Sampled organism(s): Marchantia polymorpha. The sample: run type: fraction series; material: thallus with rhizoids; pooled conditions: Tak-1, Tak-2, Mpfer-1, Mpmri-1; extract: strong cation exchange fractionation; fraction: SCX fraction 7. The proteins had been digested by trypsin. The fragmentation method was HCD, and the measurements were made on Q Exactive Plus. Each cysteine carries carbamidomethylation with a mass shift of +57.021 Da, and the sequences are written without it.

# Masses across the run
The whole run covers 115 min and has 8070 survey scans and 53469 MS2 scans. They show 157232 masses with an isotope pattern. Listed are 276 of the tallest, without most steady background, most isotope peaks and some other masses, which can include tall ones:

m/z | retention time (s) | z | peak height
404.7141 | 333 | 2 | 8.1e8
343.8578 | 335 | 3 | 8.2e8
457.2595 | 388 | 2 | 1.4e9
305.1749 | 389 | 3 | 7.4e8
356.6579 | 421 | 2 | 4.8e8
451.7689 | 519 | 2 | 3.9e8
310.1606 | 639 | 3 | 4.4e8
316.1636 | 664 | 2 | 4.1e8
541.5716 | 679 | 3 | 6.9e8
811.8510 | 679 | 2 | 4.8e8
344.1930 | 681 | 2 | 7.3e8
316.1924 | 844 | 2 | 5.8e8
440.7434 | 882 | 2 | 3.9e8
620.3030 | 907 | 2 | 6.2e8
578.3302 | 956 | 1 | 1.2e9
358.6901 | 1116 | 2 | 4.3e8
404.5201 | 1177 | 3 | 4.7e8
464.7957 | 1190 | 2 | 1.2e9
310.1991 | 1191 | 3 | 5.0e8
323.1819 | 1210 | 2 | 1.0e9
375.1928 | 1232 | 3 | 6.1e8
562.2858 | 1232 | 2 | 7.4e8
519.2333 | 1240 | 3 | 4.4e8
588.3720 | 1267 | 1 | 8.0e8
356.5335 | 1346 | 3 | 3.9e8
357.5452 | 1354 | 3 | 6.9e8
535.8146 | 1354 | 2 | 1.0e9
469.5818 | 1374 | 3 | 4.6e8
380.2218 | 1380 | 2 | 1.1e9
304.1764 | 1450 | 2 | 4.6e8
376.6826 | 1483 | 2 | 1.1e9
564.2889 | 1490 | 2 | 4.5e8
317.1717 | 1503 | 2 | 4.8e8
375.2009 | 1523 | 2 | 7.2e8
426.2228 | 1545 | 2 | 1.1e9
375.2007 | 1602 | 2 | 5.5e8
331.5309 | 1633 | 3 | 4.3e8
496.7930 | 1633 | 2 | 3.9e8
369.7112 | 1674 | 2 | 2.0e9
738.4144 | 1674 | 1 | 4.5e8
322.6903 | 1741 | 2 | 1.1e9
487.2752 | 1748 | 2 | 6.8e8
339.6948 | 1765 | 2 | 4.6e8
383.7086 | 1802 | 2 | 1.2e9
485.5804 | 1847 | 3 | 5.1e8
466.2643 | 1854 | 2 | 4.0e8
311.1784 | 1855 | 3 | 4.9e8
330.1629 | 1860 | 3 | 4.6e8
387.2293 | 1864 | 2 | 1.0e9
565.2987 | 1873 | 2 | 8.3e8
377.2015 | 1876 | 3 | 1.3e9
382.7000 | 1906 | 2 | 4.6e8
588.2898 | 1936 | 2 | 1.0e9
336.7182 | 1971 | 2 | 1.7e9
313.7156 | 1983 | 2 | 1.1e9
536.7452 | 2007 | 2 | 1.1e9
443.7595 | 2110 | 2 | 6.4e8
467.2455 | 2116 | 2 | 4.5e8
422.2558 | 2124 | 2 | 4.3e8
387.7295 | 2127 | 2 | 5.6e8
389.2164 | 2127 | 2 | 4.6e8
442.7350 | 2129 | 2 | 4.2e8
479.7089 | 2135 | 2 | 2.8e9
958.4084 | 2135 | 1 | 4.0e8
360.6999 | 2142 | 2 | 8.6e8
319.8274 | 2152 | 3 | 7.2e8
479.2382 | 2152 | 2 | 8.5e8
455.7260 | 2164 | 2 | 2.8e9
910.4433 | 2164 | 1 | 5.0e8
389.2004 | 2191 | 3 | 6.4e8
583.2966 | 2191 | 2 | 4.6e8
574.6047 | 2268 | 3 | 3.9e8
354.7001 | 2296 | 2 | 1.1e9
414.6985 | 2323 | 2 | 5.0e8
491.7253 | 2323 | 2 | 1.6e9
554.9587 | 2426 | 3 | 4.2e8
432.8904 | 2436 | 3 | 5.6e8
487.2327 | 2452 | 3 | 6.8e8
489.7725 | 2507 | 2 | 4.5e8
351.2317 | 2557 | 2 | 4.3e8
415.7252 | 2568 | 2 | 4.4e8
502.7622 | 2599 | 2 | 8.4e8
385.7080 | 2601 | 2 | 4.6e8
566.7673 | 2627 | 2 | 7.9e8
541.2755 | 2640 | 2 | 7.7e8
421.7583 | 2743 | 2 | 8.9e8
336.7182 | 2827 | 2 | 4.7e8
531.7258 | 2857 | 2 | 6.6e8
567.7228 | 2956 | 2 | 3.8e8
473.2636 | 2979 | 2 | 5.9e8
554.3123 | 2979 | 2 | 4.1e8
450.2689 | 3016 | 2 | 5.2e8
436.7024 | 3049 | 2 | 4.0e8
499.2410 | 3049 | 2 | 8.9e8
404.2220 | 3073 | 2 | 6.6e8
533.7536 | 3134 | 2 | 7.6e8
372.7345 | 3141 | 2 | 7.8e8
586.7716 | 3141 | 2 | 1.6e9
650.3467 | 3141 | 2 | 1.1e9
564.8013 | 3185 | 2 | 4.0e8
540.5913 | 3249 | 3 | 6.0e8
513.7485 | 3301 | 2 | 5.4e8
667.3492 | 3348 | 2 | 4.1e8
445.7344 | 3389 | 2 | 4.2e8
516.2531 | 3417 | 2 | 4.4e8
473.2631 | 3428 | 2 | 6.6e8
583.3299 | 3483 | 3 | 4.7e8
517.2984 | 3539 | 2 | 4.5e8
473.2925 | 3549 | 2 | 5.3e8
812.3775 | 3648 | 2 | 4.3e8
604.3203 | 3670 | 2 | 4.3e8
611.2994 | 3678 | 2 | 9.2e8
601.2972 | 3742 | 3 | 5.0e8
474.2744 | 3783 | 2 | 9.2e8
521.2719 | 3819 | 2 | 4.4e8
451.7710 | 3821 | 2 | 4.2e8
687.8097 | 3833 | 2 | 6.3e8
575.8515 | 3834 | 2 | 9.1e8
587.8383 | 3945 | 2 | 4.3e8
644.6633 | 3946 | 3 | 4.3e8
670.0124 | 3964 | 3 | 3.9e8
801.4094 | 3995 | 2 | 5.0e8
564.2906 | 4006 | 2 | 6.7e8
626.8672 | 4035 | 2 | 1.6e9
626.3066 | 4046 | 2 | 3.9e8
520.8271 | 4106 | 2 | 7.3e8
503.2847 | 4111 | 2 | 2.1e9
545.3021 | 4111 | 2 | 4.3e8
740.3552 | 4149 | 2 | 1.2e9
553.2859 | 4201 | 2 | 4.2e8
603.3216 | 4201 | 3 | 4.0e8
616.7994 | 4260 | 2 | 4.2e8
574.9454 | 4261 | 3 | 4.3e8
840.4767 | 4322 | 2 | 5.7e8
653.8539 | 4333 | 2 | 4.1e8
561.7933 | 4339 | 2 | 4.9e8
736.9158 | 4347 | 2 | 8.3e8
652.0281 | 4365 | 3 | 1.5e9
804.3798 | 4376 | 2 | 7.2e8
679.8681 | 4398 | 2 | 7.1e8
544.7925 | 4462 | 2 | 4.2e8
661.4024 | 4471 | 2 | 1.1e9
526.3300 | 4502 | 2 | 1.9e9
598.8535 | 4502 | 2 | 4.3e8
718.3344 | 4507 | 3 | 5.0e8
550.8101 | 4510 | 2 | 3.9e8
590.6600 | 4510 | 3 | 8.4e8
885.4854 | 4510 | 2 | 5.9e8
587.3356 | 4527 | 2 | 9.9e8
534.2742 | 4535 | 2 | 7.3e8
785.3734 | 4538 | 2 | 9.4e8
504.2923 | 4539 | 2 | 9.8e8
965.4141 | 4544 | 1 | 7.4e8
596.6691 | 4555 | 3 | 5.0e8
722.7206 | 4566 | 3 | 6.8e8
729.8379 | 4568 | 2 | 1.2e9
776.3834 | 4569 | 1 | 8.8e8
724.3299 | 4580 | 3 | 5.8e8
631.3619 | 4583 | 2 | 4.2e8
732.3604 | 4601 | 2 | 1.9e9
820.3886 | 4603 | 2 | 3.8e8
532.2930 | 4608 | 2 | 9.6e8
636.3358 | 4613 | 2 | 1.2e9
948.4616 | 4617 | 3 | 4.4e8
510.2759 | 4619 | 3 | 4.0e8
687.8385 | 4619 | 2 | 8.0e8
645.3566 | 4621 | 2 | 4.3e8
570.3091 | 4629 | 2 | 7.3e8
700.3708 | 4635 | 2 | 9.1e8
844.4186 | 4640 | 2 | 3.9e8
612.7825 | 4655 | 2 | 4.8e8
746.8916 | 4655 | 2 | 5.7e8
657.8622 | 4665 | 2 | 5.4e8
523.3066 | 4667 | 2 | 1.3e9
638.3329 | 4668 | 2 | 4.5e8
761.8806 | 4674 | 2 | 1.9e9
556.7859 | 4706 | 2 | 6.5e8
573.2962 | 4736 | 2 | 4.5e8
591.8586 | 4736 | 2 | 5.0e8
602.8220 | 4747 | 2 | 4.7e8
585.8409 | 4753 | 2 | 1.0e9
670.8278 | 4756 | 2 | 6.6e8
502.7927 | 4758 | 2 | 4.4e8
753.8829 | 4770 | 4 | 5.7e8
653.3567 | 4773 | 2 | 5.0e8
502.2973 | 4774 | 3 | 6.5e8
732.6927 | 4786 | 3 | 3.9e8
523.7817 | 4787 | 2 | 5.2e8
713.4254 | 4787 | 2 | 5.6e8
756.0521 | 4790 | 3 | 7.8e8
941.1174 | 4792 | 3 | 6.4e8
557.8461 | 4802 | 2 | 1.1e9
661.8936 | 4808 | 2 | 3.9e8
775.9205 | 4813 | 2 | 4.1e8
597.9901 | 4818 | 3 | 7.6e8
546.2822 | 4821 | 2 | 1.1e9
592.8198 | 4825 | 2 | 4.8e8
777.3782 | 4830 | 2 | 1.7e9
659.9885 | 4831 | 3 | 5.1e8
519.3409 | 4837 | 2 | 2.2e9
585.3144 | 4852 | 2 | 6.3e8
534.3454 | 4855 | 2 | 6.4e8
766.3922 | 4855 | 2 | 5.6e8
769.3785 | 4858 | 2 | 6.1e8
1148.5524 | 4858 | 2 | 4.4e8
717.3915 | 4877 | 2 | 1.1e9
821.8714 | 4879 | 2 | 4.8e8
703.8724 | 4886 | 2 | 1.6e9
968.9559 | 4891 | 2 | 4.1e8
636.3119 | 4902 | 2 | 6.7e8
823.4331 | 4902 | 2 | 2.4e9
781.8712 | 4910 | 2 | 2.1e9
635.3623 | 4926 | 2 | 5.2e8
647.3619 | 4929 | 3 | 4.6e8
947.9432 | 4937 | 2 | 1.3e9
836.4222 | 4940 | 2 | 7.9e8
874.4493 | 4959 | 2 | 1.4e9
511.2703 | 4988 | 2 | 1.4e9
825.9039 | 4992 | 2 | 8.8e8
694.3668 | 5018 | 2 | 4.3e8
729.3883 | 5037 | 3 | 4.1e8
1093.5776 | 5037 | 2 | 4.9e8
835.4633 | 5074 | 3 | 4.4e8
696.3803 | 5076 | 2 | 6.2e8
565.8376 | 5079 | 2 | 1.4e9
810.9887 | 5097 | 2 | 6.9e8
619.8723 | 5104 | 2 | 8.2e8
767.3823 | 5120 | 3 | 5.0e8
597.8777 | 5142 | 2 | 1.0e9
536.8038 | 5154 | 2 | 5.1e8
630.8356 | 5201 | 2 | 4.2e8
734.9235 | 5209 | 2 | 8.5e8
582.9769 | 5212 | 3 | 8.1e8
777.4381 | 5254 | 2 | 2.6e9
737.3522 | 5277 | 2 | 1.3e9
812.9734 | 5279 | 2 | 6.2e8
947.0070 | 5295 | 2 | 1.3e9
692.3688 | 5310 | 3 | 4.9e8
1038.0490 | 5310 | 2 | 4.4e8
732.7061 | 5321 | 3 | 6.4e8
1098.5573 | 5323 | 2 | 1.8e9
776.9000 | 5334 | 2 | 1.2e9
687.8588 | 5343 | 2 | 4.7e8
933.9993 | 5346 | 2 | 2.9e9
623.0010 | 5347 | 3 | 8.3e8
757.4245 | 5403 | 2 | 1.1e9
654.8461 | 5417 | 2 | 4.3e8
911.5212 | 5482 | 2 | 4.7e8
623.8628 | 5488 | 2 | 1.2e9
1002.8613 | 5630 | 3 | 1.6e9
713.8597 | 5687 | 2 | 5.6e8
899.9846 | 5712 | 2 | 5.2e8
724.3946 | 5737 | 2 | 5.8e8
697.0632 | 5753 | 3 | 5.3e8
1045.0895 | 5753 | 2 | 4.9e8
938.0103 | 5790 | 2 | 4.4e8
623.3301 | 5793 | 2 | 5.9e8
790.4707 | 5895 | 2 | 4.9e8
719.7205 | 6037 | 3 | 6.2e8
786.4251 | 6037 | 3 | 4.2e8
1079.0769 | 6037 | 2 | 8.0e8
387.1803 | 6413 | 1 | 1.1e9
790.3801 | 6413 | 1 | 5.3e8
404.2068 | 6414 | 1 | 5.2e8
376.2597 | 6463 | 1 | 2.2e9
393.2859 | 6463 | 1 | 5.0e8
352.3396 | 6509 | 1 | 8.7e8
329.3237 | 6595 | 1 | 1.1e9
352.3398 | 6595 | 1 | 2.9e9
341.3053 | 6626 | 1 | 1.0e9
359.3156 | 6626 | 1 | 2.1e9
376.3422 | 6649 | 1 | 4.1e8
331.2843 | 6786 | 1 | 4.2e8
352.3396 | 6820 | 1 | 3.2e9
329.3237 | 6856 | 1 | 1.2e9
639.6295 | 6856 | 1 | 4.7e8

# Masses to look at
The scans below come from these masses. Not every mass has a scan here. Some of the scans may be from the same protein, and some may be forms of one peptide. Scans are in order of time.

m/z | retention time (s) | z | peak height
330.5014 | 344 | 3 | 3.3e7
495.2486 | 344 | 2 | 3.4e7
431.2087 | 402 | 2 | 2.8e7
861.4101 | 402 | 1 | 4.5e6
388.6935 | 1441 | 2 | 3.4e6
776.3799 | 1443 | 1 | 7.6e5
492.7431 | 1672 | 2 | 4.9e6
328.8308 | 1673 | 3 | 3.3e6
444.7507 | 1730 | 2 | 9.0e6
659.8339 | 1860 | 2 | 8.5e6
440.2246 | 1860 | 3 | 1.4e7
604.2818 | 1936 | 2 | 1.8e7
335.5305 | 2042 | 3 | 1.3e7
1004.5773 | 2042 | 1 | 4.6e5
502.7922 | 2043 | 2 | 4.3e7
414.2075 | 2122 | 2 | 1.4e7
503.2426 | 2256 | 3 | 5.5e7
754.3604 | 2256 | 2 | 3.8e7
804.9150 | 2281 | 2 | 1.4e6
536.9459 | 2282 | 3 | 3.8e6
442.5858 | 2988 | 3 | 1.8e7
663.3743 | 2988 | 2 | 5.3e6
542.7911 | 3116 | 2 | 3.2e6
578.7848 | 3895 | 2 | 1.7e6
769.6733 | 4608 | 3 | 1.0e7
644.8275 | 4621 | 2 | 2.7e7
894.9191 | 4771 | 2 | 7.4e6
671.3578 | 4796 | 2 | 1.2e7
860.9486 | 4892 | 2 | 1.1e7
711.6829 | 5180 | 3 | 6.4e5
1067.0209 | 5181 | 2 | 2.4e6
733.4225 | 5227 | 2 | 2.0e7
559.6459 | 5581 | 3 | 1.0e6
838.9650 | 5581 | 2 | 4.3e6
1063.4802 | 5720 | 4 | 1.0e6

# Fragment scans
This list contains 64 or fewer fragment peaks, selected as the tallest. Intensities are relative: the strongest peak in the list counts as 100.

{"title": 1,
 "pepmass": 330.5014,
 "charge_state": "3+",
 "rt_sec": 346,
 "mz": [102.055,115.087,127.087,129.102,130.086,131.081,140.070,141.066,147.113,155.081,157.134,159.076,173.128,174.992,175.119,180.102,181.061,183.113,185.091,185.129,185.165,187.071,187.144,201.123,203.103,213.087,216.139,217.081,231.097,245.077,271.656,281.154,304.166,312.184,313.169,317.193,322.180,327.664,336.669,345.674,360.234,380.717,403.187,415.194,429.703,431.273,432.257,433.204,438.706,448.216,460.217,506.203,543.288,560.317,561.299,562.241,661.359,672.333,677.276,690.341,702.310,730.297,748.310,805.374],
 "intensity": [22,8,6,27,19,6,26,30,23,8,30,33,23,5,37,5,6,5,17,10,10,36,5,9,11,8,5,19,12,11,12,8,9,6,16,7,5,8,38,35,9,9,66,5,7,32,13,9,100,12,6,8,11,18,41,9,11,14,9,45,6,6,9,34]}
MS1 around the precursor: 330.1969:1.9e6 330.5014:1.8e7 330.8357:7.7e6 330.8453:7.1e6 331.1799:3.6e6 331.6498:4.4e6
Leading candidate: LADEEREK [very high]
From: STI1 domain-containing protein (AXG93_2953s1090, A0A176WLB3)
Peak identities:
438.706	y7^2
403.187	y6^2
690.341	y5
561.299	y4
336.669	y5-18^2
187.071	int(AD)
345.674	y5^2
805.374	y6
159.076	int(AD-28)
157.134	a2
129.102	y1-18
147.113	y1
102.055	immonium E
130.086	y1-17
217.081	int(DE-28)
672.333	y5-18
432.257	y3
543.288	y4-18
245.077	int(DE)
185.129	b2
281.154	y4^2
429.703	y7-18^2
415.194	int(EER)

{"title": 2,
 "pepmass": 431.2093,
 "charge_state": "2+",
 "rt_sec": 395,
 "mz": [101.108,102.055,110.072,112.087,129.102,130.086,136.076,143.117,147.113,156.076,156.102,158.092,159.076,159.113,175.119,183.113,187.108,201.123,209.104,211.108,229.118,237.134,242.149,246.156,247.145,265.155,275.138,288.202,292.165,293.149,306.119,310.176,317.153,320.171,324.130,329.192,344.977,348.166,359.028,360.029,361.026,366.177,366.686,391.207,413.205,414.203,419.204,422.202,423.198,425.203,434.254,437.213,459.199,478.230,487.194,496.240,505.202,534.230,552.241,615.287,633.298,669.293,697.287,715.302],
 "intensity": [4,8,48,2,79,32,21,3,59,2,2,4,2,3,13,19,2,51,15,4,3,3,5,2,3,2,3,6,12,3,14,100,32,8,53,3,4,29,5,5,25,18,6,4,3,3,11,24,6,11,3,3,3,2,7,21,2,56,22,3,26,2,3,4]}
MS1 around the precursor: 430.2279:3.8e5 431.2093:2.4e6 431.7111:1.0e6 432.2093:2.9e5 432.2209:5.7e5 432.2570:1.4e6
Leading candidate: EVHADYK [very high]
From: STI1 domain-containing protein (AXG93_2953s1090, A0A176WLB3)
Peak identities:
310.176	y2
129.102	y1-18
147.113	y1
534.230	b5-18
324.130	int(HAD)
201.123	a2
110.072	immonium H
130.086	y1-17
317.153	y5^2
348.166	b3-18
633.298	y5
422.202	precursor-18^2
552.241	b5
136.076	immonium Y
496.240	y4
366.177	b3
209.104	int(HA)
292.165	y2-18
419.204	b4-18
425.203	y3
102.055	a1
487.194	int(HADY)
366.686	y6^2
423.198	int(VHAD)
211.108	b2-18
101.108	immonium K
715.302	b6
437.213	b4
615.287	y5-18
229.118	b2
293.149	y2-17
237.134	int(VH)
697.287	b6-18
478.230	y4-18

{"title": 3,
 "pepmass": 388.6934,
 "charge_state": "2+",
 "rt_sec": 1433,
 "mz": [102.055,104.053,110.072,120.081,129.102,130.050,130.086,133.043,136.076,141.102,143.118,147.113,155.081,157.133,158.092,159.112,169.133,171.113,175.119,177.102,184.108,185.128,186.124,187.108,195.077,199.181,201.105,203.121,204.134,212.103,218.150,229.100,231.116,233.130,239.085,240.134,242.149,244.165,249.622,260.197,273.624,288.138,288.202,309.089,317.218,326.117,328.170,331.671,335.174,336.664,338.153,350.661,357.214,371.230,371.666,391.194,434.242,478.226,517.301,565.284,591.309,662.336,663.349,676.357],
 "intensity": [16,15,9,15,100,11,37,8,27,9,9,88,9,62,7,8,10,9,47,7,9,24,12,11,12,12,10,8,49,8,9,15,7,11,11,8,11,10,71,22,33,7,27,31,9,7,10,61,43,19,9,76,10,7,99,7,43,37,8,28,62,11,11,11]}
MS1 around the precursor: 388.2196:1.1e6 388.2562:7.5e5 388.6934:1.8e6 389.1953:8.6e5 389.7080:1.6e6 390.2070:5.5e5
Leading candidate: NPMVMGK [very high]
From: STI1 domain-containing protein (AXG93_2953s1090, A0A176WLB3)
Peak identities:
129.102	y1-18
147.113	y1
331.671	y6^2
204.134	y2
335.174	y3
434.242	y4
130.086	y1-17
565.284	y5
104.053	immonium M
186.124	y2-18
195.077	b2-17
187.108	y2-17
662.336	y6
328.170	int(PMV)
184.108	a2
212.103	b2
326.117	b3-17
288.138	int(VMG)

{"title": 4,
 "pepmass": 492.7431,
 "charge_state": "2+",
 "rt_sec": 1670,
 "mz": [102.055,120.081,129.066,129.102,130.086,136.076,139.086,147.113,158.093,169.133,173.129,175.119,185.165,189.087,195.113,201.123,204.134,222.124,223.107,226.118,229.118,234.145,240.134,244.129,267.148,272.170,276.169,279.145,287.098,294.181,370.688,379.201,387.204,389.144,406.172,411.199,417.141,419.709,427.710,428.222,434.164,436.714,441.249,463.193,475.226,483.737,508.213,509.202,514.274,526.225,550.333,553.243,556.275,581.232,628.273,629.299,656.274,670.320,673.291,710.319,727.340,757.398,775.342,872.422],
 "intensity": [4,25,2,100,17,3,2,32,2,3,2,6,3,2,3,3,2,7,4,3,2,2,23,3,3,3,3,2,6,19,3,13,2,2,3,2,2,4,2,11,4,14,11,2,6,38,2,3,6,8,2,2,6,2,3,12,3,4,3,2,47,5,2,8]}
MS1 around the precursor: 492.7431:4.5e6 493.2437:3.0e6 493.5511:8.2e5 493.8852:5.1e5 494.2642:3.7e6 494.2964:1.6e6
Leading candidate: EKGNDFFK [very high]
From: STI1 domain-containing protein (AXG93_2953s1090, A0A176WLB3)
Peak identities:
129.102	y1-18
727.340	y6
483.737	precursor-18^2
147.113	y1
120.081	immonium F
240.134	b2-18
294.181	y2
130.086	y1-17
441.249	y3
428.222	y7^2
526.225	b5-18
556.275	y4
287.098	int(GND)
434.164	int(GNDF)
419.709	y7-17^2
670.320	y5
102.055	a1
673.291	b6-18
276.169	y2-18
411.199	b4-18
710.319	y6-17

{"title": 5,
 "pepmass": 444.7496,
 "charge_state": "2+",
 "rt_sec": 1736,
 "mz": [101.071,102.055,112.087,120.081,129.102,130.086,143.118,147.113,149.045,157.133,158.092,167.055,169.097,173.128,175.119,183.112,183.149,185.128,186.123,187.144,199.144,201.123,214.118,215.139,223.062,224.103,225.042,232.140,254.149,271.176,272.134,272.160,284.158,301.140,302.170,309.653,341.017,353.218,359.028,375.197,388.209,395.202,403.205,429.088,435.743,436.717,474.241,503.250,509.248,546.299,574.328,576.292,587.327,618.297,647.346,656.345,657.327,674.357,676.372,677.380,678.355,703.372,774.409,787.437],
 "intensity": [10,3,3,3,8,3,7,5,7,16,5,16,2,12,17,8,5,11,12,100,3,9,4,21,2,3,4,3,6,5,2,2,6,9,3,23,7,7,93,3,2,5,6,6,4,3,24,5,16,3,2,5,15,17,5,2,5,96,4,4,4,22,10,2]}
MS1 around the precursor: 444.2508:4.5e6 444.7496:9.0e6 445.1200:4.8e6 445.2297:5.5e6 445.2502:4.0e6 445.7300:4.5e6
Leading candidate: TLSLANNR [very high]
From: Leucine-rich repeat-containing N-terminal plant-type domain-containing protein (AXG93_773s1600, A0A176W9X6)
Peak identities:
187.144	a2
674.357	y6
474.241	y4
215.139	b2
175.119	y1
157.133	int(LA-28)
587.327	y5
173.128	int(LS-28)
185.128	int(LA)
201.123	int(LS)
183.112	int(LS-18)
403.205	y3
284.158	b3-18
254.149	int(SLA-18)
158.092	y1-17
657.327	y6-17
435.743	precursor-18^2
302.170	b3
112.087	immonium R-17
787.437	y7
272.160	int(SLA)
656.345	y6-18
272.134	y2-17

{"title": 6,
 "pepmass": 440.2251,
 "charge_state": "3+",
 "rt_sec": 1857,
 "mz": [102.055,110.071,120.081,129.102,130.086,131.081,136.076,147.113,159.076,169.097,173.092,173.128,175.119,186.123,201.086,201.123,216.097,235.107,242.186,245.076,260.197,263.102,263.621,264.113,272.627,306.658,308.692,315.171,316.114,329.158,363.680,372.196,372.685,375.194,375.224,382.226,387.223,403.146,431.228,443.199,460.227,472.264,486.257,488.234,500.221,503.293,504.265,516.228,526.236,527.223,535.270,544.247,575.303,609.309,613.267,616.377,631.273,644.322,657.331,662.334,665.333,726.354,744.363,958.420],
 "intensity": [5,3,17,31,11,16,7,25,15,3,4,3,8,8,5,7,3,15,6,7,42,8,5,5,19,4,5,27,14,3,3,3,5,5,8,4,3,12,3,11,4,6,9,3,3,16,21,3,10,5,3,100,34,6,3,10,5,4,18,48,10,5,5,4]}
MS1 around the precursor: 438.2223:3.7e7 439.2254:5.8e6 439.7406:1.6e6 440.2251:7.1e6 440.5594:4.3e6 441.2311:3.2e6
Leading candidate: TNRGDISAEDLK [very high]
From: STI1 domain-containing protein (AXG93_2953s1090, A0A176WLB3)
Peak identities:
544.247	b5
662.334	y6
260.197	y2
575.303	y5
129.102	y1-18
147.113	y1
504.265	y4
272.627	b5^2
657.331	b6
131.081	int(SA-28)
159.076	int(SA)
316.114	int(AED)
403.146	int(SAED)
130.086	y1-17
443.199	int(NRGD)
526.236	b5-18
486.257	y4-18
375.224	y3
201.123	int(IS)
245.076	int(ED)
609.309	y11^2
242.186	y2-18
102.055	immonium E
263.621	b5-18^2
201.086	int(AE)
744.363	b7
264.113	b5-17^2
527.223	b5-17
726.354	b7-18
372.685	b7^2
644.322	y6-18
173.092	int(AE-28)
372.196	b3
329.158	int(RGD)
363.680	b7-18^2
173.128	int(IS-28)
216.097	b2

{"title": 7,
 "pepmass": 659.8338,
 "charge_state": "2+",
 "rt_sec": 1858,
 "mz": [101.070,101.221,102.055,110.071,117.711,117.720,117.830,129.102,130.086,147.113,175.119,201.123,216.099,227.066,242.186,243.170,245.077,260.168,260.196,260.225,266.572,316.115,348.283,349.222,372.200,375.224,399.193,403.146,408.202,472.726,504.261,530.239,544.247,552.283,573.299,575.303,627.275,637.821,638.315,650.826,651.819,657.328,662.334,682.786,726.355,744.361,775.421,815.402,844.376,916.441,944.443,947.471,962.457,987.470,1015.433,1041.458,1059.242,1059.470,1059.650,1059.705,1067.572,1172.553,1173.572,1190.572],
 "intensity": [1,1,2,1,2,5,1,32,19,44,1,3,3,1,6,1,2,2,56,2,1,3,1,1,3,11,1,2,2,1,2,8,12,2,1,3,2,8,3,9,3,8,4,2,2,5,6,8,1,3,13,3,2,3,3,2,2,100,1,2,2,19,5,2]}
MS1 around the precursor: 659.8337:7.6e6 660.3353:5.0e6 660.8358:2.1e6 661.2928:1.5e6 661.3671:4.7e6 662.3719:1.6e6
Same neutral mass as scan 6, at another charge and at about the same time. The peaks in common include that scan's b6, b7, y1, y2, y3, y4, y5 and y6.
Leading candidate: TNRGDISAEDLK [very high]
From: STI1 domain-containing protein (AXG93_2953s1090, A0A176WLB3)
Peak identities:
1059.470	b10
260.196	y2
147.113	y1
129.102	y1-18
130.086	y1-17
1172.553	b11
944.443	b9
544.247	b5
375.224	y3
650.826	precursor-18^2
657.328	b6
815.402	b8
530.239	b10^2
242.186	y2-18
775.421	y7
744.361	b7
662.334	y6
575.303	y5
216.099	b2
372.200	b3
916.441	a9
947.471	y9
316.115	int(AED)
201.123	int(IS)
1041.458	b10-18
504.261	y4
408.202	b8^2
403.146	int(SAED)
102.055	immonium E
726.355	b7-18
245.077	int(ED)
552.283	y10^2
472.726	b9^2
227.066	int(ED-18)
399.193	b8-18^2
243.170	y2-17

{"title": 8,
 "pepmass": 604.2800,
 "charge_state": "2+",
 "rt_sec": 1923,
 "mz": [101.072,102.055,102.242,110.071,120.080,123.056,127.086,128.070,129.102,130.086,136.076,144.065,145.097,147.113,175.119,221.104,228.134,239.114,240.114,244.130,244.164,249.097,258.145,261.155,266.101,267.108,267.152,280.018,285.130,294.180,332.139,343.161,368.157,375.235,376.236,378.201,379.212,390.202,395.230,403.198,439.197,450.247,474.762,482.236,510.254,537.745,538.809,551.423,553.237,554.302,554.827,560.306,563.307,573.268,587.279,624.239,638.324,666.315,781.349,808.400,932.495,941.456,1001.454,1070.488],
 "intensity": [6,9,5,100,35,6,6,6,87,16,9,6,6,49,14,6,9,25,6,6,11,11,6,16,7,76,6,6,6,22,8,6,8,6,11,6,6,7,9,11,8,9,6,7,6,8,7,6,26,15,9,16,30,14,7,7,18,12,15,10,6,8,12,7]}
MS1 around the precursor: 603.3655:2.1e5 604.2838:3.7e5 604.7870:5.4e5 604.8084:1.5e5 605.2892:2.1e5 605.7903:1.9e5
Leading candidate: unidentified

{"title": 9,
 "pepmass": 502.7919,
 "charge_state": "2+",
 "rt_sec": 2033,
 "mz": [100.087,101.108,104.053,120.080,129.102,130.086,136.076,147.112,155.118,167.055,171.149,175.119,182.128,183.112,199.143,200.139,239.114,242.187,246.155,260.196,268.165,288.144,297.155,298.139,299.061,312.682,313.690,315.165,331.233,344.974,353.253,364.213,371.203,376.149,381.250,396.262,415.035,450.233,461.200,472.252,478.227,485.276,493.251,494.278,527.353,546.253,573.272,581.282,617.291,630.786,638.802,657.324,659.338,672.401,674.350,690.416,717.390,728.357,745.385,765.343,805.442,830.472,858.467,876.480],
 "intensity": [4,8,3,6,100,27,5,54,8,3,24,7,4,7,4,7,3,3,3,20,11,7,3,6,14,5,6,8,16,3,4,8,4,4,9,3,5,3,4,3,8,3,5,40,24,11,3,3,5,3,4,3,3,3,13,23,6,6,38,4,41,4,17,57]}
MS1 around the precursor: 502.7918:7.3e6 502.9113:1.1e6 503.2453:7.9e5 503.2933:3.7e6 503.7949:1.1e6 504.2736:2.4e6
Leading candidate: KADYPVAIK [very high]
From: STI1 domain-containing protein (AXG93_2953s1090, A0A176WLB3)
Peak identities:
129.102	y1-18
876.480	y8
147.112	y1
805.442	y7
494.278	precursor-17^2
745.385	b7
130.086	y1-17
527.353	y5
690.416	y6
260.196	y2
858.467	b8
331.233	y3
674.350	b6
268.165	int(PVA)
381.250	int(PVAI)
315.165	b3
478.227	b4
101.108	a1
200.139	b2
288.144	b5^2
183.112	b2-17
728.357	b7-17
298.139	b3-17
717.390	a7
136.076	immonium Y
182.128	b2-18
830.472	a8
376.149	int(DYP)
461.200	b4-17
297.155	b3-18
242.187	y2-18
657.324	b6-17
450.233	a4

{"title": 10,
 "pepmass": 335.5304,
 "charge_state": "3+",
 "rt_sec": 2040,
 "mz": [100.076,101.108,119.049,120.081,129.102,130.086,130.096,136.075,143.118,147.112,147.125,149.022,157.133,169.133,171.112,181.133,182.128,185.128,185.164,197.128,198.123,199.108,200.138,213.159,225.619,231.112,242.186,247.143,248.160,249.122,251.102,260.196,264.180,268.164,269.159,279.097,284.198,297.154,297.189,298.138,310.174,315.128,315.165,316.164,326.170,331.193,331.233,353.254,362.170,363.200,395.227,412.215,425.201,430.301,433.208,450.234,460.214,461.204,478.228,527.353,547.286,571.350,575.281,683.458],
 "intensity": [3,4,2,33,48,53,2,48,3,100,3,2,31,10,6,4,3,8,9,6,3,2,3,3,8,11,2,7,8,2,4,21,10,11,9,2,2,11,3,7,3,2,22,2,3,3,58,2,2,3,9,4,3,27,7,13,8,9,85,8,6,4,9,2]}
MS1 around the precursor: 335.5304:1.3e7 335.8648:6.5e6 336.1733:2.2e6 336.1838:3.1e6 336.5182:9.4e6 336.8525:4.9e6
The same neutral mass as scan 9, at another charge and at about the same time. Shared peaks include that scan's b2, b3, b4, y1, y2, y3 and y5.
Leading candidate: KADYPVAIK [very high]
From: STI1 domain-containing protein (AXG93_2953s1090, A0A176WLB3)
Peak identities:
147.112	y1
478.228	b4
331.233	y3
130.086	y1-17
129.102	y1-18
136.075	immonium Y
157.133	int(AI-28)
430.301	y4
315.165	b3
260.196	y2
450.234	a4
297.154	b3-18
268.164	int(PVA)
169.133	int(PV-28)
264.180	y5^2
575.281	b5
461.204	b4-17
185.128	int(AI)
527.353	y5
460.214	b4-18
298.138	b3-17
171.112	int(VA)
197.128	int(PV)
547.286	a5
251.102	int(DY-28)
101.108	a1
182.128	b2-18
143.118	int(VA-28)
200.138	b2
242.186	y2-18
284.198	int(VAI)
279.097	int(DY)

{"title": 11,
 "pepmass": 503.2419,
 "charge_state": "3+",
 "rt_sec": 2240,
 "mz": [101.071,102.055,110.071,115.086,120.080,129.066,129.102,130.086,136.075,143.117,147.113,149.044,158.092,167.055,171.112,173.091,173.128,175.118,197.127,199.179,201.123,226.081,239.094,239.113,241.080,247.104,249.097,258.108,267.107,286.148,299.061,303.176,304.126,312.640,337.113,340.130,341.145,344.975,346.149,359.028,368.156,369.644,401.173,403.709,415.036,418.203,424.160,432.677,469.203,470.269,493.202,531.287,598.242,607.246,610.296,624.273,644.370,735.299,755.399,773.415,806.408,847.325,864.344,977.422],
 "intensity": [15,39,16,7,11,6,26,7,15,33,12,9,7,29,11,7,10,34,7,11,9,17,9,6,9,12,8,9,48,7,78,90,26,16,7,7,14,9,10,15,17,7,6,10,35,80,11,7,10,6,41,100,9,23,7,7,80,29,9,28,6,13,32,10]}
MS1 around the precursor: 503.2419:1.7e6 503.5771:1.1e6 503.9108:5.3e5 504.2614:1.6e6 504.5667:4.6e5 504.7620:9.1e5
Leading candidate: HEPENQELLDGAR [very high]
From: STI1 domain-containing protein (AXG93_2953s1090, A0A176WLB3)
Peak identities:
531.287	y5
303.176	y3
418.203	y4
644.370	y6
267.107	b2
493.202	b4
102.055	immonium E
175.118	y1
864.344	b7
735.299	b6
773.415	y7
304.126	b5^2
607.246	b5
368.156	b6^2
110.071	immonium H
101.071	immonium Q
341.145	int(PEN)
847.325	b7-17
247.104	b4^2
424.160	b7-17^2
977.422	b8
469.203	int(PENQ)
346.149	b3-18
755.399	y7-18
598.242	int(PENQE)
258.108	int(QE)
249.097	b2-18
286.148	y3-17
158.092	y1-17
432.677	b7^2
239.113	a2
129.066	int(GA)
401.173	y4-17

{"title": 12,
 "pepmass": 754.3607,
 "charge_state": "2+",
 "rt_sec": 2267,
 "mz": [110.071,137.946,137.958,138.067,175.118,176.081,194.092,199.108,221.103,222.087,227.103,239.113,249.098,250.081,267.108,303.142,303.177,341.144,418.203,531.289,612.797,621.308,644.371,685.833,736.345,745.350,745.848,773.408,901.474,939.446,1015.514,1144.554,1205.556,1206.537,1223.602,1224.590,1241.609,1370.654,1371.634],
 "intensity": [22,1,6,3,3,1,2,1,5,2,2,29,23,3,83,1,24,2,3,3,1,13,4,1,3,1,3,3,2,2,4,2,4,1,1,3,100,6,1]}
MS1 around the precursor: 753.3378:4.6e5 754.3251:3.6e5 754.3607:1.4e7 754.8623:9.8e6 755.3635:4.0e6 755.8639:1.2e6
The same neutral mass as scan 11, in a different charge state and at about the same time. Shared peaks include that scan's b2, y1, y3, y4, y5, y6 and y7.
Leading candidate: HEPENQELLDGAR [very high]
From: STI1 domain-containing protein (AXG93_2953s1090, A0A176WLB3)
Peak identities:
1241.609	y11
267.108	b2
239.113	a2
303.177	y3
249.098	b2-18
110.071	immonium H
621.308	y11^2
1370.654	y12
1015.514	y9
644.371	y6
175.118	y1
1224.590	y11-17
745.848	precursor-17^2
773.408	y7
531.289	y5
418.203	y4
901.474	y8
1144.554	y10
227.103	int(EP)
341.144	int(PEN)
685.833	y12^2
612.797	y11-17^2
745.350	precursor-18^2
199.108	int(EP-28)
1223.602	y11-18

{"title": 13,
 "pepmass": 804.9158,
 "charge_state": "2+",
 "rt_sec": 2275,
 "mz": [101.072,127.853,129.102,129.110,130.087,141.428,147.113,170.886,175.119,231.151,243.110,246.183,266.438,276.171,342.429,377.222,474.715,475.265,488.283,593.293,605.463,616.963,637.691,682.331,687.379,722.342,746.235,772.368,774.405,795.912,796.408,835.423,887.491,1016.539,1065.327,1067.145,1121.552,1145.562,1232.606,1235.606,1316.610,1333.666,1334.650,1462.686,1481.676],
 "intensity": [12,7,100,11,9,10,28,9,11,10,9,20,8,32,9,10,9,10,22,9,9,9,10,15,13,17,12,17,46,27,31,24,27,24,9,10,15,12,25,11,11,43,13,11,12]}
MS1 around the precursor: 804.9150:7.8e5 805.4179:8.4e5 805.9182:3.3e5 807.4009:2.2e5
Leading candidate: KFTSEEISAQNQVK [very high]
From: PUA domain-containing protein (MARPO_0028s0141, A0A2R6X9T3)
Peak identities:
129.102	y1-18
774.405	y7
1333.666	y12
276.171	b2
796.408	precursor-17^2
147.113	y1
795.912	precursor-18^2
887.491	y8
1232.606	y11
1016.539	y9
835.423	b7
488.283	y4
246.183	y2
722.342	b6
682.331	b12^2
1121.552	b10
687.379	y6
1145.562	y10
101.072	immonium Q
1235.606	b11
377.222	b3
243.110	int(QN)
593.293	b5
130.087	y1-17

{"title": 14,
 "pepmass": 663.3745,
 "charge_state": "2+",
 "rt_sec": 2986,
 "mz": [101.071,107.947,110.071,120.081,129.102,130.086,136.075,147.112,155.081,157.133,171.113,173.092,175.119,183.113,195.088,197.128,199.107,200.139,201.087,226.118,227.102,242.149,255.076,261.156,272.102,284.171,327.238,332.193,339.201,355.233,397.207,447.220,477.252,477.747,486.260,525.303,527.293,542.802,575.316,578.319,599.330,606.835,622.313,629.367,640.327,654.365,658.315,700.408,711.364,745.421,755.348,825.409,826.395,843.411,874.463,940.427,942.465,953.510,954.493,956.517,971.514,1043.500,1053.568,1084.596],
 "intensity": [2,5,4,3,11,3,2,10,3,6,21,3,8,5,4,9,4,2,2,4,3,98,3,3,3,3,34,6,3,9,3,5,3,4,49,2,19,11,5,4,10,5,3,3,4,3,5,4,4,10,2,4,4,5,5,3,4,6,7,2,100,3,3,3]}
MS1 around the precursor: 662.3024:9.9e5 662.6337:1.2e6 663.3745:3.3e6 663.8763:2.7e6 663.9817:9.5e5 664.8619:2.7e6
Leading candidate: LGALPEGLKDANK [very high]
From: STI1 domain-containing protein (AXG93_2953s1090, A0A176WLB3)
Peak identities:
971.514	y9
242.149	b3
486.260	y9^2
327.238	a4
171.113	b2
129.102	y1-18
542.802	y10^2
745.421	y7
147.112	y1
355.233	b4
954.493	y9-17
332.193	y3
953.510	y9-18
606.835	y12^2
447.220	y4
575.316	y5
874.463	y8
578.319	y11^2
199.107	int(PE-28)
640.327	int(PEGLKD)
477.747	y9-17^2
130.086	y1-17
1084.596	y10
654.365	precursor-18^2
477.252	y9-18^2
227.102	int(PE)
397.207	int(LPEG)
261.156	y2
339.201	int(GALP)
525.303	int(PEGLK)

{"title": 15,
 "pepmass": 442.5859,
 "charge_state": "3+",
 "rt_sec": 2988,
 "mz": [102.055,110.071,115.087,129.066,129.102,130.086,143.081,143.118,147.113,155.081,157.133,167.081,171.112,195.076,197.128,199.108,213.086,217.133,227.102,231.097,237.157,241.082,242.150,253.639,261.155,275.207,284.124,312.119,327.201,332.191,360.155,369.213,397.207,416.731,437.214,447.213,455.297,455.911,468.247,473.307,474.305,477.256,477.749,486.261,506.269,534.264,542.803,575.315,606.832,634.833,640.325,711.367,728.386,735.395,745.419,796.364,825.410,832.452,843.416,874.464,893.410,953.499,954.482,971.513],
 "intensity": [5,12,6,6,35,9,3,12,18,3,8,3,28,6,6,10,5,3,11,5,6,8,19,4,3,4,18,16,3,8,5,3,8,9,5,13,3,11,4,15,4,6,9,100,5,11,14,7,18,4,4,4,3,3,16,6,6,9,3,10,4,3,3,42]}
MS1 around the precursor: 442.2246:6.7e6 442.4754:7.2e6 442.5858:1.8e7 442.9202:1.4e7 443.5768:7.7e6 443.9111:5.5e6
Same neutral mass as scan 14, at another charge and at about the same time. Shared peaks include that scan's y3, y5, y7, y8, y9, y9^2, y10^2 and y12^2.
Leading candidate: LGALPEGLKDANK [very high]
From: STI1 domain-containing protein (AXG93_2953s1090, A0A176WLB3)
Peak identities:
486.261	y9^2
971.513	y9
129.102	y1-18
171.112	b2
242.150	b3
147.113	y1
284.124	int(PEG)
606.832	y12^2
745.419	y7
542.803	y10^2
143.118	a2
227.102	int(PE)
874.464	y8
199.108	int(PE-28)
130.086	y1-17
477.749	y9-17^2
332.191	y3
397.207	int(LPEG)
575.315	y5
129.066	int(GA)
477.256	y9-18^2
102.055	immonium E
640.325	int(PEGLKD)
954.482	y9-17
261.155	y2
728.386	y7-17
953.499	y9-18

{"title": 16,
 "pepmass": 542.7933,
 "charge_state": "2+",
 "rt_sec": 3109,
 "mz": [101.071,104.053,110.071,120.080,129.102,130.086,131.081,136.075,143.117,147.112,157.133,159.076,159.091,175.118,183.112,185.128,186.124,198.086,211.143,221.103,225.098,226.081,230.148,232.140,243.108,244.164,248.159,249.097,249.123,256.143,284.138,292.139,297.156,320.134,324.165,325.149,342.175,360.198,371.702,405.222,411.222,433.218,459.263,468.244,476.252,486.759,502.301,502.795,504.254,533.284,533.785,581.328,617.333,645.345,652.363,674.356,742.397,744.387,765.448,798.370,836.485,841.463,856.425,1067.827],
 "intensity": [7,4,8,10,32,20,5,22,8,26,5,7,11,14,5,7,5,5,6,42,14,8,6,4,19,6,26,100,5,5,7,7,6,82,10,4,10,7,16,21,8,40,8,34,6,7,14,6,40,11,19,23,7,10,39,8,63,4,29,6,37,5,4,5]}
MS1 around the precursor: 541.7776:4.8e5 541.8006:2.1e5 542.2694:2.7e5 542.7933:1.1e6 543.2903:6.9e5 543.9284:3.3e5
Leading candidate: [Gln->pyro-Glu]-QHALAIGYTK [very high]
From: PUA domain-containing protein (MARPO_0028s0141, A0A2R6X9T3)
Peak identities:
249.097	b2
320.134	b3
221.103	a2
504.254	b5
433.218	b4
652.363	y6
836.485	y8
468.244	y4
129.102	y1-18
765.448	y7
147.112	y1
248.159	y2
581.328	y5
136.075	immonium Y
405.222	a4
130.086	y1-17
533.785	precursor-18^2
674.356	b7
110.071	immonium H
411.222	y3
292.139	a3
101.071	immonium Q
185.128	int(AL)
617.333	b6
230.148	y2-18
157.133	int(AL-28)
Probable second peptide in the scan: QNVPWVQGR (2+, m/z 542.29): y1 175.118, y2 232.140, b2 243.108, b3 342.175, y3 360.198, y4 459.263, y5 645.345, y6 742.397, y7 841.463

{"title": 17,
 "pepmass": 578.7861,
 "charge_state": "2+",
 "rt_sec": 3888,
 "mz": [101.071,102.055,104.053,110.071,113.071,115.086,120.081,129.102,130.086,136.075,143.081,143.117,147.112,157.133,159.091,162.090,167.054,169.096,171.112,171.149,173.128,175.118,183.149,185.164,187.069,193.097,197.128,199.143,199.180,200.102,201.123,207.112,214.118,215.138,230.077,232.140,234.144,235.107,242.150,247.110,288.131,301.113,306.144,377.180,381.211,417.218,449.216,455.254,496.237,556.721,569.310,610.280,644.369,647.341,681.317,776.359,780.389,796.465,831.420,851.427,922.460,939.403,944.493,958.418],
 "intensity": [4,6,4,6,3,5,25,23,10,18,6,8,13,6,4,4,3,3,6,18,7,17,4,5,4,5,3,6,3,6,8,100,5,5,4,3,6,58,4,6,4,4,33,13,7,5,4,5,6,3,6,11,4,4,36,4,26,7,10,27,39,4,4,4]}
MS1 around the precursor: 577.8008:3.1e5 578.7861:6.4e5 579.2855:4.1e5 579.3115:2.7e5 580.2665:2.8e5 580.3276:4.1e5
Leading candidate: SFAAVANDFSK [very high]
From: KxDL domain-containing protein (AXG93_3253s1150, A0A176WPM7)
Peak identities:
207.112	a2
235.107	b2
922.460	y9
681.317	y6
306.144	b3
851.427	y8
780.389	y7
120.081	immonium F
129.102	y1-18
147.112	y1
377.180	b4
610.280	y5
130.086	y1-17
143.117	int(AV-28)
381.211	y3
143.081	int(AA)
171.112	int(AV)
496.237	y4
234.144	y2
115.086	int(AA-28)
301.113	int(AND)
230.077	int(ND)
288.131	b3-18
776.359	b8
242.150	int(AAV)

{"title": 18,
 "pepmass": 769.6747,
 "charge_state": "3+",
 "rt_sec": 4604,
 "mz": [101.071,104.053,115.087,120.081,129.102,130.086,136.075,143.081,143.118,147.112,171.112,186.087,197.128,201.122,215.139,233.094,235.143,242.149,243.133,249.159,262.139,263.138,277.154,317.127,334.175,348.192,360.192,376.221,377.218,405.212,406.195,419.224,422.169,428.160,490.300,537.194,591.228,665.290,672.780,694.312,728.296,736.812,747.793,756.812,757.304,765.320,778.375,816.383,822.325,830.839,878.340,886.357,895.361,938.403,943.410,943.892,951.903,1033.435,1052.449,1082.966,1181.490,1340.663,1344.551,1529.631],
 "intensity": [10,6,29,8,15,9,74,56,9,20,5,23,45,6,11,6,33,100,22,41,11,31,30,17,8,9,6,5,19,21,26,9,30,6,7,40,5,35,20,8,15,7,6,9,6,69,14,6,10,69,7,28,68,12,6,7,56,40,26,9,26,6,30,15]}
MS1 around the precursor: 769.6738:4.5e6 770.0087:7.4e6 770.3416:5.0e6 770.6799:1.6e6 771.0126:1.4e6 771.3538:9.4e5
Leading candidate: AAVYLEMGQYENCIKDCDK [very high]
From: STI1 domain-containing protein (AXG93_2953s1090, A0A176WLB3)
Peak identities:
242.149	b3
136.075	immonium Y
830.839	y13^2
765.320	y12^2
895.361	y14^2
951.903	y15^2
143.081	b2
249.159	int(YL-28)
537.194	y4
1033.435	y16^2
665.290	y5
235.143	int(VY-28)
263.138	int(VY)
422.169	y3
277.154	int(YL)
1344.551	y10
115.087	a2
886.357	y14-18^2
1181.490	y9
1052.449	y8
406.195	int(YLE)
186.087	int(GQ)
243.133	int(LE)
405.212	b4
672.780	y10^2
147.112	y1
377.218	a4
317.127	int(MGQ)
728.296	y11-17^2
1529.631	b13
129.102	y1-18
778.375	b7
938.403	y7
215.139	int(LE-28)
262.139	y2
101.071	immonium Q
822.325	y13-17^2
756.812	y12-17^2
1082.966	y17^2
143.118	int(AV-28)
130.086	y1-17
334.175	int(AVY)
736.812	y11^2
104.053	immonium M
171.112	int(AV)
376.221	int(VYL)

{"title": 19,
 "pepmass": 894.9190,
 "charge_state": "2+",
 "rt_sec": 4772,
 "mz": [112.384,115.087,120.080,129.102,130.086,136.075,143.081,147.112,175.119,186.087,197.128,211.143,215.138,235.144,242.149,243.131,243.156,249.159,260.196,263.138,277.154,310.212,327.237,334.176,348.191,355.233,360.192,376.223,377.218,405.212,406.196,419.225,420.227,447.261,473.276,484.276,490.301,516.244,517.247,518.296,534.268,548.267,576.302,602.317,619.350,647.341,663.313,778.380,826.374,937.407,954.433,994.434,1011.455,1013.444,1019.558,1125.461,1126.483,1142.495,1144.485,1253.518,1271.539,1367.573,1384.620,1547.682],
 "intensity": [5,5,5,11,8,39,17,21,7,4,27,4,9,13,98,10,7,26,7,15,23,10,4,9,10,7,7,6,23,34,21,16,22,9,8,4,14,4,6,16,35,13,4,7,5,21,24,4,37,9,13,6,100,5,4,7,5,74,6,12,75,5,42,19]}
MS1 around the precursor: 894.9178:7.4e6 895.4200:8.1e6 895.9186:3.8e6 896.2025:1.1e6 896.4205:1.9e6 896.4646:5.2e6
Against scan 18, this peptide measures about 518.18 Da lighter. Shared peaks include that scan's b2, b3, b4, b7 and y1. Moved by the same mass: that scan's y7 to 420.227 (y3 here), y8 to 534.268 (y4 here), y9 to 663.313 (y5 here), y10 to 826.374 (y6 here).
Leading candidate: AAVYLEMGQYENCIK [very high]
From: STI1 domain-containing protein (AXG93_2953s1090, A0A176WLB3)
Peak identities:
1011.455	y8
242.149	b3
1271.539	y10
1142.495	y9
1384.620	y11
136.075	immonium Y
826.374	y6
534.268	y4
405.212	b4
249.159	int(YL-28)
663.313	y5
377.218	a4
277.154	int(YL)
420.227	y3
647.341	b6
147.112	y1
406.196	int(YLE)
1547.682	y12
143.081	b2
518.296	b5
263.138	int(VY)
490.301	a5
235.144	int(VY-28)
954.433	y7
1253.518	y10-18
129.102	y1-18
243.131	int(LE)
937.407	y7-17
334.176	int(AVY)
447.261	int(AVYL)
215.138	int(LE-28)
130.086	y1-17
260.196	y2
1125.461	y9-17
517.247	y4-17
994.434	y8-17
376.223	int(VYL)
115.087	a2
778.380	b7
186.087	int(GQ)

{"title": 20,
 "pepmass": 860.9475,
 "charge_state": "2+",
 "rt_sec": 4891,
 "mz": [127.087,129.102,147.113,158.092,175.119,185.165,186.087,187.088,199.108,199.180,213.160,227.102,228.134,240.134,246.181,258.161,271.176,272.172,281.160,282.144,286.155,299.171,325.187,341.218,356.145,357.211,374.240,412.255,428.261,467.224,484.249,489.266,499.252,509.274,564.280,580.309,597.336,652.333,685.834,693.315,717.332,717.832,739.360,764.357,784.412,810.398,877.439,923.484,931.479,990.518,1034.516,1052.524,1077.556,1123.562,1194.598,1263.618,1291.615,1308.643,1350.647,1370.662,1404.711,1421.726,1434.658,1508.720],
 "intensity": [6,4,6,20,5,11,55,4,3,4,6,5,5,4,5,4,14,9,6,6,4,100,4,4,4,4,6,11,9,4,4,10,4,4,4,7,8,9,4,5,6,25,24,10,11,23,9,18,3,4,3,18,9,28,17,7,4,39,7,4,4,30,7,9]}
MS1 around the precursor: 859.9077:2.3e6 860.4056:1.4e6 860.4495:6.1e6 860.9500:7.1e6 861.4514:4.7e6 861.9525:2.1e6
Leading candidate: NAIINAAELASYDQVK picked at isotope +1 [high]
From: Uncoupling protein (AXG93_154s1840, A0A176VIK5)
Peak identities:
299.171	b3
186.087	b2
1308.643	y12
1421.726	y13
1123.562	y10
739.360	y6
810.398	y7
158.092	a2
1052.524	y9
923.484	y8
1194.598	y11
271.176	a3
412.255	b4
489.266	y4
652.333	y5
597.336	b6
580.309	b6-17
374.240	y3
282.144	b3-17
281.160	b3-18
147.113	y1
228.134	int(IN)
246.181	y2
1291.615	y12-17
509.274	b5-17
129.102	y1-18
341.218	int(IIN)
357.211	y3-17
1404.711	y13-17
1034.516	y9-18
Probable second peptide in the scan: LVGTSGESLLAEYEPR (2+, m/z 860.94): y1 175.119, b2 213.160, y2 272.172, y4 564.280, y5 693.315, y6 764.357, y7 877.439, y8 990.518, y9 1077.556, y11 1263.618, y12 1350.647, y14 1508.720

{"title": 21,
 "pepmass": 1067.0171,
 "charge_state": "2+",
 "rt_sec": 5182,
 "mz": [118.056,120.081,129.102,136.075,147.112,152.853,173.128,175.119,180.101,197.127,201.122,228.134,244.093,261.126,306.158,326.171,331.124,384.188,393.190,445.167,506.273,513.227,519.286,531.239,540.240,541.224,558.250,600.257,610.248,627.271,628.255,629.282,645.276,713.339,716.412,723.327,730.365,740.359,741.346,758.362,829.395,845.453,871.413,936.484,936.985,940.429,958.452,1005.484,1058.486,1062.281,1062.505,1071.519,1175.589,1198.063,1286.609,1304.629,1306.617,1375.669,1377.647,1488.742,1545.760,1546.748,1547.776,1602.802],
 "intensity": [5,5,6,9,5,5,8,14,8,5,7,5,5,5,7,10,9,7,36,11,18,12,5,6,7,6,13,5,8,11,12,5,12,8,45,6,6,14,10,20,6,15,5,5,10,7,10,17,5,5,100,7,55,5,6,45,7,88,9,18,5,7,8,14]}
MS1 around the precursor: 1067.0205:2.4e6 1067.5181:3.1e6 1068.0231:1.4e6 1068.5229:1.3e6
Leading candidate: SLSGGENIAELGCEPILSMR [very high]
From: Quinolinate synthase, chloroplastic (AXG93_4201s1560, A0A176WBN5)
Peak identities:
1062.505	y9
1375.669	y12
1175.589	y10
716.412	y6
1304.629	y11
393.190	y3
758.362	b8
506.273	y4
1488.742	y13
1005.484	y8
845.453	y7
1602.802	y14
175.119	y1
740.359	b8-18
645.276	b7
513.227	b6-18
628.255	b7-17
627.271	b7-18
958.452	b10
741.346	b8-17
331.124	int(SGGE)
173.128	a2
1071.519	b11
306.158	y2
384.188	b5-18
201.122	b2
940.429	b10-18
1286.609	y11-18
829.395	b9
531.239	b6
730.365	a8
244.093	int(EN)
228.134	int(NI)

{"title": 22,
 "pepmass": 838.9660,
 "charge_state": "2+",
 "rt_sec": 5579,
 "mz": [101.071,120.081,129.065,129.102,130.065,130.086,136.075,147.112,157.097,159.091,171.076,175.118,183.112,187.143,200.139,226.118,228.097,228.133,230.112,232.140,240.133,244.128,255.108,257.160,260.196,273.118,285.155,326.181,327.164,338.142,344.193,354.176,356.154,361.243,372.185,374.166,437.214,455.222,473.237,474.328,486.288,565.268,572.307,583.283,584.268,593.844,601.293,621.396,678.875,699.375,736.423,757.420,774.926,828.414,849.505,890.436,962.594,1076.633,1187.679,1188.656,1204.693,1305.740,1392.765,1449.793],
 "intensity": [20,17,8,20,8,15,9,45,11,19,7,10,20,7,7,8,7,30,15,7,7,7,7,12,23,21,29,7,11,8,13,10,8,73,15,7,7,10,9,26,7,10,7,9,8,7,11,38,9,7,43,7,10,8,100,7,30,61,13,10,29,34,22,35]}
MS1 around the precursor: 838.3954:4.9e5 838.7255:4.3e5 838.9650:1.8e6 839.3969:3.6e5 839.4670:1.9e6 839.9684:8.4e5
Leading candidate: GAVGSTQNILDFITIK [very high]
From: Quinolinate synthase, chloroplastic (AXG93_4201s1560, A0A176WBN5)
Peak identities:
849.505	y7
361.243	y3
1076.633	y9
147.112	y1
736.423	y6
621.396	y5
1449.793	y13
1305.740	y11
228.133	b3
962.594	y8
1204.693	y10
285.155	b4
474.328	y4
260.196	y2
1392.765	y12
129.102	y1-18
101.071	a2
120.081	immonium F
230.112	int(TQ)
372.185	b5
130.086	y1-17
344.193	a5
257.160	a4
157.097	int(VG)
601.293	b7
774.926	y14^2
455.222	b6-18
354.176	b5-18
473.237	b6
583.283	b7-18
129.065	b2
584.268	b7-17
828.414	b9
226.118	int(VGS-18)
593.844	y10-18^2
374.166	int(GSTQ)
244.128	int(VGS)
200.139	a3

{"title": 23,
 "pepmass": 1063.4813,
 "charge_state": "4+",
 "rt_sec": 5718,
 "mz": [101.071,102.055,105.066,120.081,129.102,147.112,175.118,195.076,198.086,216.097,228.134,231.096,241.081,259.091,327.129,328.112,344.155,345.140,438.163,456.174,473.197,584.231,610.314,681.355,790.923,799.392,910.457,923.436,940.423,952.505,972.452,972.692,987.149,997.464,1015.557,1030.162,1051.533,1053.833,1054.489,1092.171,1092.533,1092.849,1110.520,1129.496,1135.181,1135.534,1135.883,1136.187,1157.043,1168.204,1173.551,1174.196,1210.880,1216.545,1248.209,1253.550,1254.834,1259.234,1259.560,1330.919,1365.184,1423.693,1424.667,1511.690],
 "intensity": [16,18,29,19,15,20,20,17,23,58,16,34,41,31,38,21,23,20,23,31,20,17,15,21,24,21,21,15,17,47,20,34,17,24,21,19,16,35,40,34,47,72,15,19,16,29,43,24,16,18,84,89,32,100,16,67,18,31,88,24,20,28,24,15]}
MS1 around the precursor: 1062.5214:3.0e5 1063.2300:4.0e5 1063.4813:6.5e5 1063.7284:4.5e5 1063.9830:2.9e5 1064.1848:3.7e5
Leading candidate: EESQQEDEDAEDDLRPVFEEVAGHAGSLDQELAASGFTK picked at isotope +2 [high]
From: Serine/threonine-protein kinase RIO2 (Mp_6g01680, A0AAF6BMH6)
Peak identities:
1216.545	y34^3
1259.560	y35^3 M+1
1173.551	y33^3
216.097	int(AGS)
241.081	b2-18
327.129	int(ESQ-18)
1053.833	y30^3
1092.171	y31^3
231.096	a2
1259.234	y35^3
259.091	b2
456.174	b4-18
1423.693	y14
1330.919	y37^3
344.155	int(SQQ)
198.086	int(AGS-18)
681.355	y7
328.112	b3-18
910.457	y26^3
473.197	int(ESQQ)
147.112	y1
1365.184	y26^2
345.140	int(ESQ)
120.081	immonium F
1030.162	y29^3
102.055	a1
987.149	y28^3
584.231	b5-18
228.134	int(VAG)
1051.533	y10
1135.181	y32^3
101.071	immonium Q
610.314	y6
129.102	y1-18

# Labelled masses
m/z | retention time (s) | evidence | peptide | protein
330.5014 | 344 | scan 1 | LADEEREK | STI1 domain-containing protein (A0A176WLB3)
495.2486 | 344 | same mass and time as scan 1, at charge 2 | LADEEREK | STI1 domain-containing protein (A0A176WLB3)
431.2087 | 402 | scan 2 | EVHADYK | STI1 domain-containing protein (A0A176WLB3)
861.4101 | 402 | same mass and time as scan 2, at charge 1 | EVHADYK | STI1 domain-containing protein (A0A176WLB3)
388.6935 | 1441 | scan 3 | NPMVMGK | STI1 domain-containing protein (A0A176WLB3)
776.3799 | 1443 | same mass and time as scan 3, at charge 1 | NPMVMGK | STI1 domain-containing protein (A0A176WLB3)
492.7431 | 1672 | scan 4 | EKGNDFFK | STI1 domain-containing protein (A0A176WLB3)
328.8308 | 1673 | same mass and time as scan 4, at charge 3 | EKGNDFFK | STI1 domain-containing protein (A0A176WLB3)
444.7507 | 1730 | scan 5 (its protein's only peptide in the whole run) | TLSLANNR | Leucine-rich repeat-containing N-terminal plant-type domain-containing protein (A0A176W9X6) (rests on one peptide)
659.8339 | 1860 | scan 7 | TNRGDISAEDLK | STI1 domain-containing protein (A0A176WLB3)
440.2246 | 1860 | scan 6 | TNRGDISAEDLK | STI1 domain-containing protein (A0A176WLB3)
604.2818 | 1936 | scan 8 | not assigned | -
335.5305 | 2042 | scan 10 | KADYPVAIK | STI1 domain-containing protein (A0A176WLB3)
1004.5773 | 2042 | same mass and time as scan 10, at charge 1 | KADYPVAIK | STI1 domain-containing protein (A0A176WLB3)
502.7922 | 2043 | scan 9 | KADYPVAIK | STI1 domain-containing protein (A0A176WLB3)
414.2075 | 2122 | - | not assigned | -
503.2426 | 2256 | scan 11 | HEPENQELLDGAR | STI1 domain-containing protein (A0A176WLB3)
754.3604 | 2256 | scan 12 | HEPENQELLDGAR | STI1 domain-containing protein (A0A176WLB3)
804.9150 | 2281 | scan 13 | KFTSEEISAQNQVK | PUA domain-containing protein (A0A2R6X9T3)
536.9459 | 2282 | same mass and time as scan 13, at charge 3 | KFTSEEISAQNQVK | PUA domain-containing protein (A0A2R6X9T3)
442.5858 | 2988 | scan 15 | LGALPEGLKDANK | STI1 domain-containing protein (A0A176WLB3)
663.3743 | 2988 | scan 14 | LGALPEGLKDANK | STI1 domain-containing protein (A0A176WLB3)
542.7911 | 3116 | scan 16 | [Gln->pyro-Glu]-QHALAIGYTK | PUA domain-containing protein (A0A2R6X9T3)
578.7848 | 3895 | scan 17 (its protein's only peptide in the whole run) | SFAAVANDFSK | KxDL domain-containing protein (A0A176WPM7) (rests on one peptide)
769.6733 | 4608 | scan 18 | AAVYLEMGQYENCIKDCDK | STI1 domain-containing protein (A0A176WLB3)
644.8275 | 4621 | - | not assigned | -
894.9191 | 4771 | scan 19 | AAVYLEMGQYENCIK | STI1 domain-containing protein (A0A176WLB3)
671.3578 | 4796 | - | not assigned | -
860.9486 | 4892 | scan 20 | NAIINAAELASYDQVK picked at isotope +1 | Uncoupling protein (A0A176VIK5)
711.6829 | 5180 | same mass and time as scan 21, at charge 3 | SLSGGENIAELGCEPILSMR | Quinolinate synthase, chloroplastic (A0A176WBN5)
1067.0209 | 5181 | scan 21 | SLSGGENIAELGCEPILSMR | Quinolinate synthase, chloroplastic (A0A176WBN5)
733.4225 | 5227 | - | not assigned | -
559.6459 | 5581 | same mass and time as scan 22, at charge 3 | GAVGSTQNILDFITIK | Quinolinate synthase, chloroplastic (A0A176WBN5)
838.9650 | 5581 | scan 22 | GAVGSTQNILDFITIK | Quinolinate synthase, chloroplastic (A0A176WBN5)
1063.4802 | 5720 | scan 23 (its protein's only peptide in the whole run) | EESQQEDEDAEDDLRPVFEEVAGHAGSLDQELAASGFTK picked at isotope +2 | Serine/threonine-protein kinase RIO2 (A0AAF6BMH6) (rests on one peptide)

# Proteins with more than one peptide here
- Scans 1, 2, 3, 4, 6, 7, 9, 10, 11, 12, 14, 15, 18 and 19: 10 peptides of STI1 domain-containing protein (AXG93_2953s1090, A0A176WLB3). These scans cover residues 440-458, 465-471, 537-559, 585-597, 635-647, 664-675 and 716-722 of its 735 residues.
- Scans 13 and 16: 2 peptides of PUA domain-containing protein (MARPO_0028s0141, A0A2R6X9T3). These scans cover residues 4-17 and 140-149 of its 181 residues.
- Scans 21 and 22: 2 peptides of Quinolinate synthase, chloroplastic (AXG93_4201s1560, A0A176WBN5). These scans cover residues 680-695 and 831-850 of its 876 residues.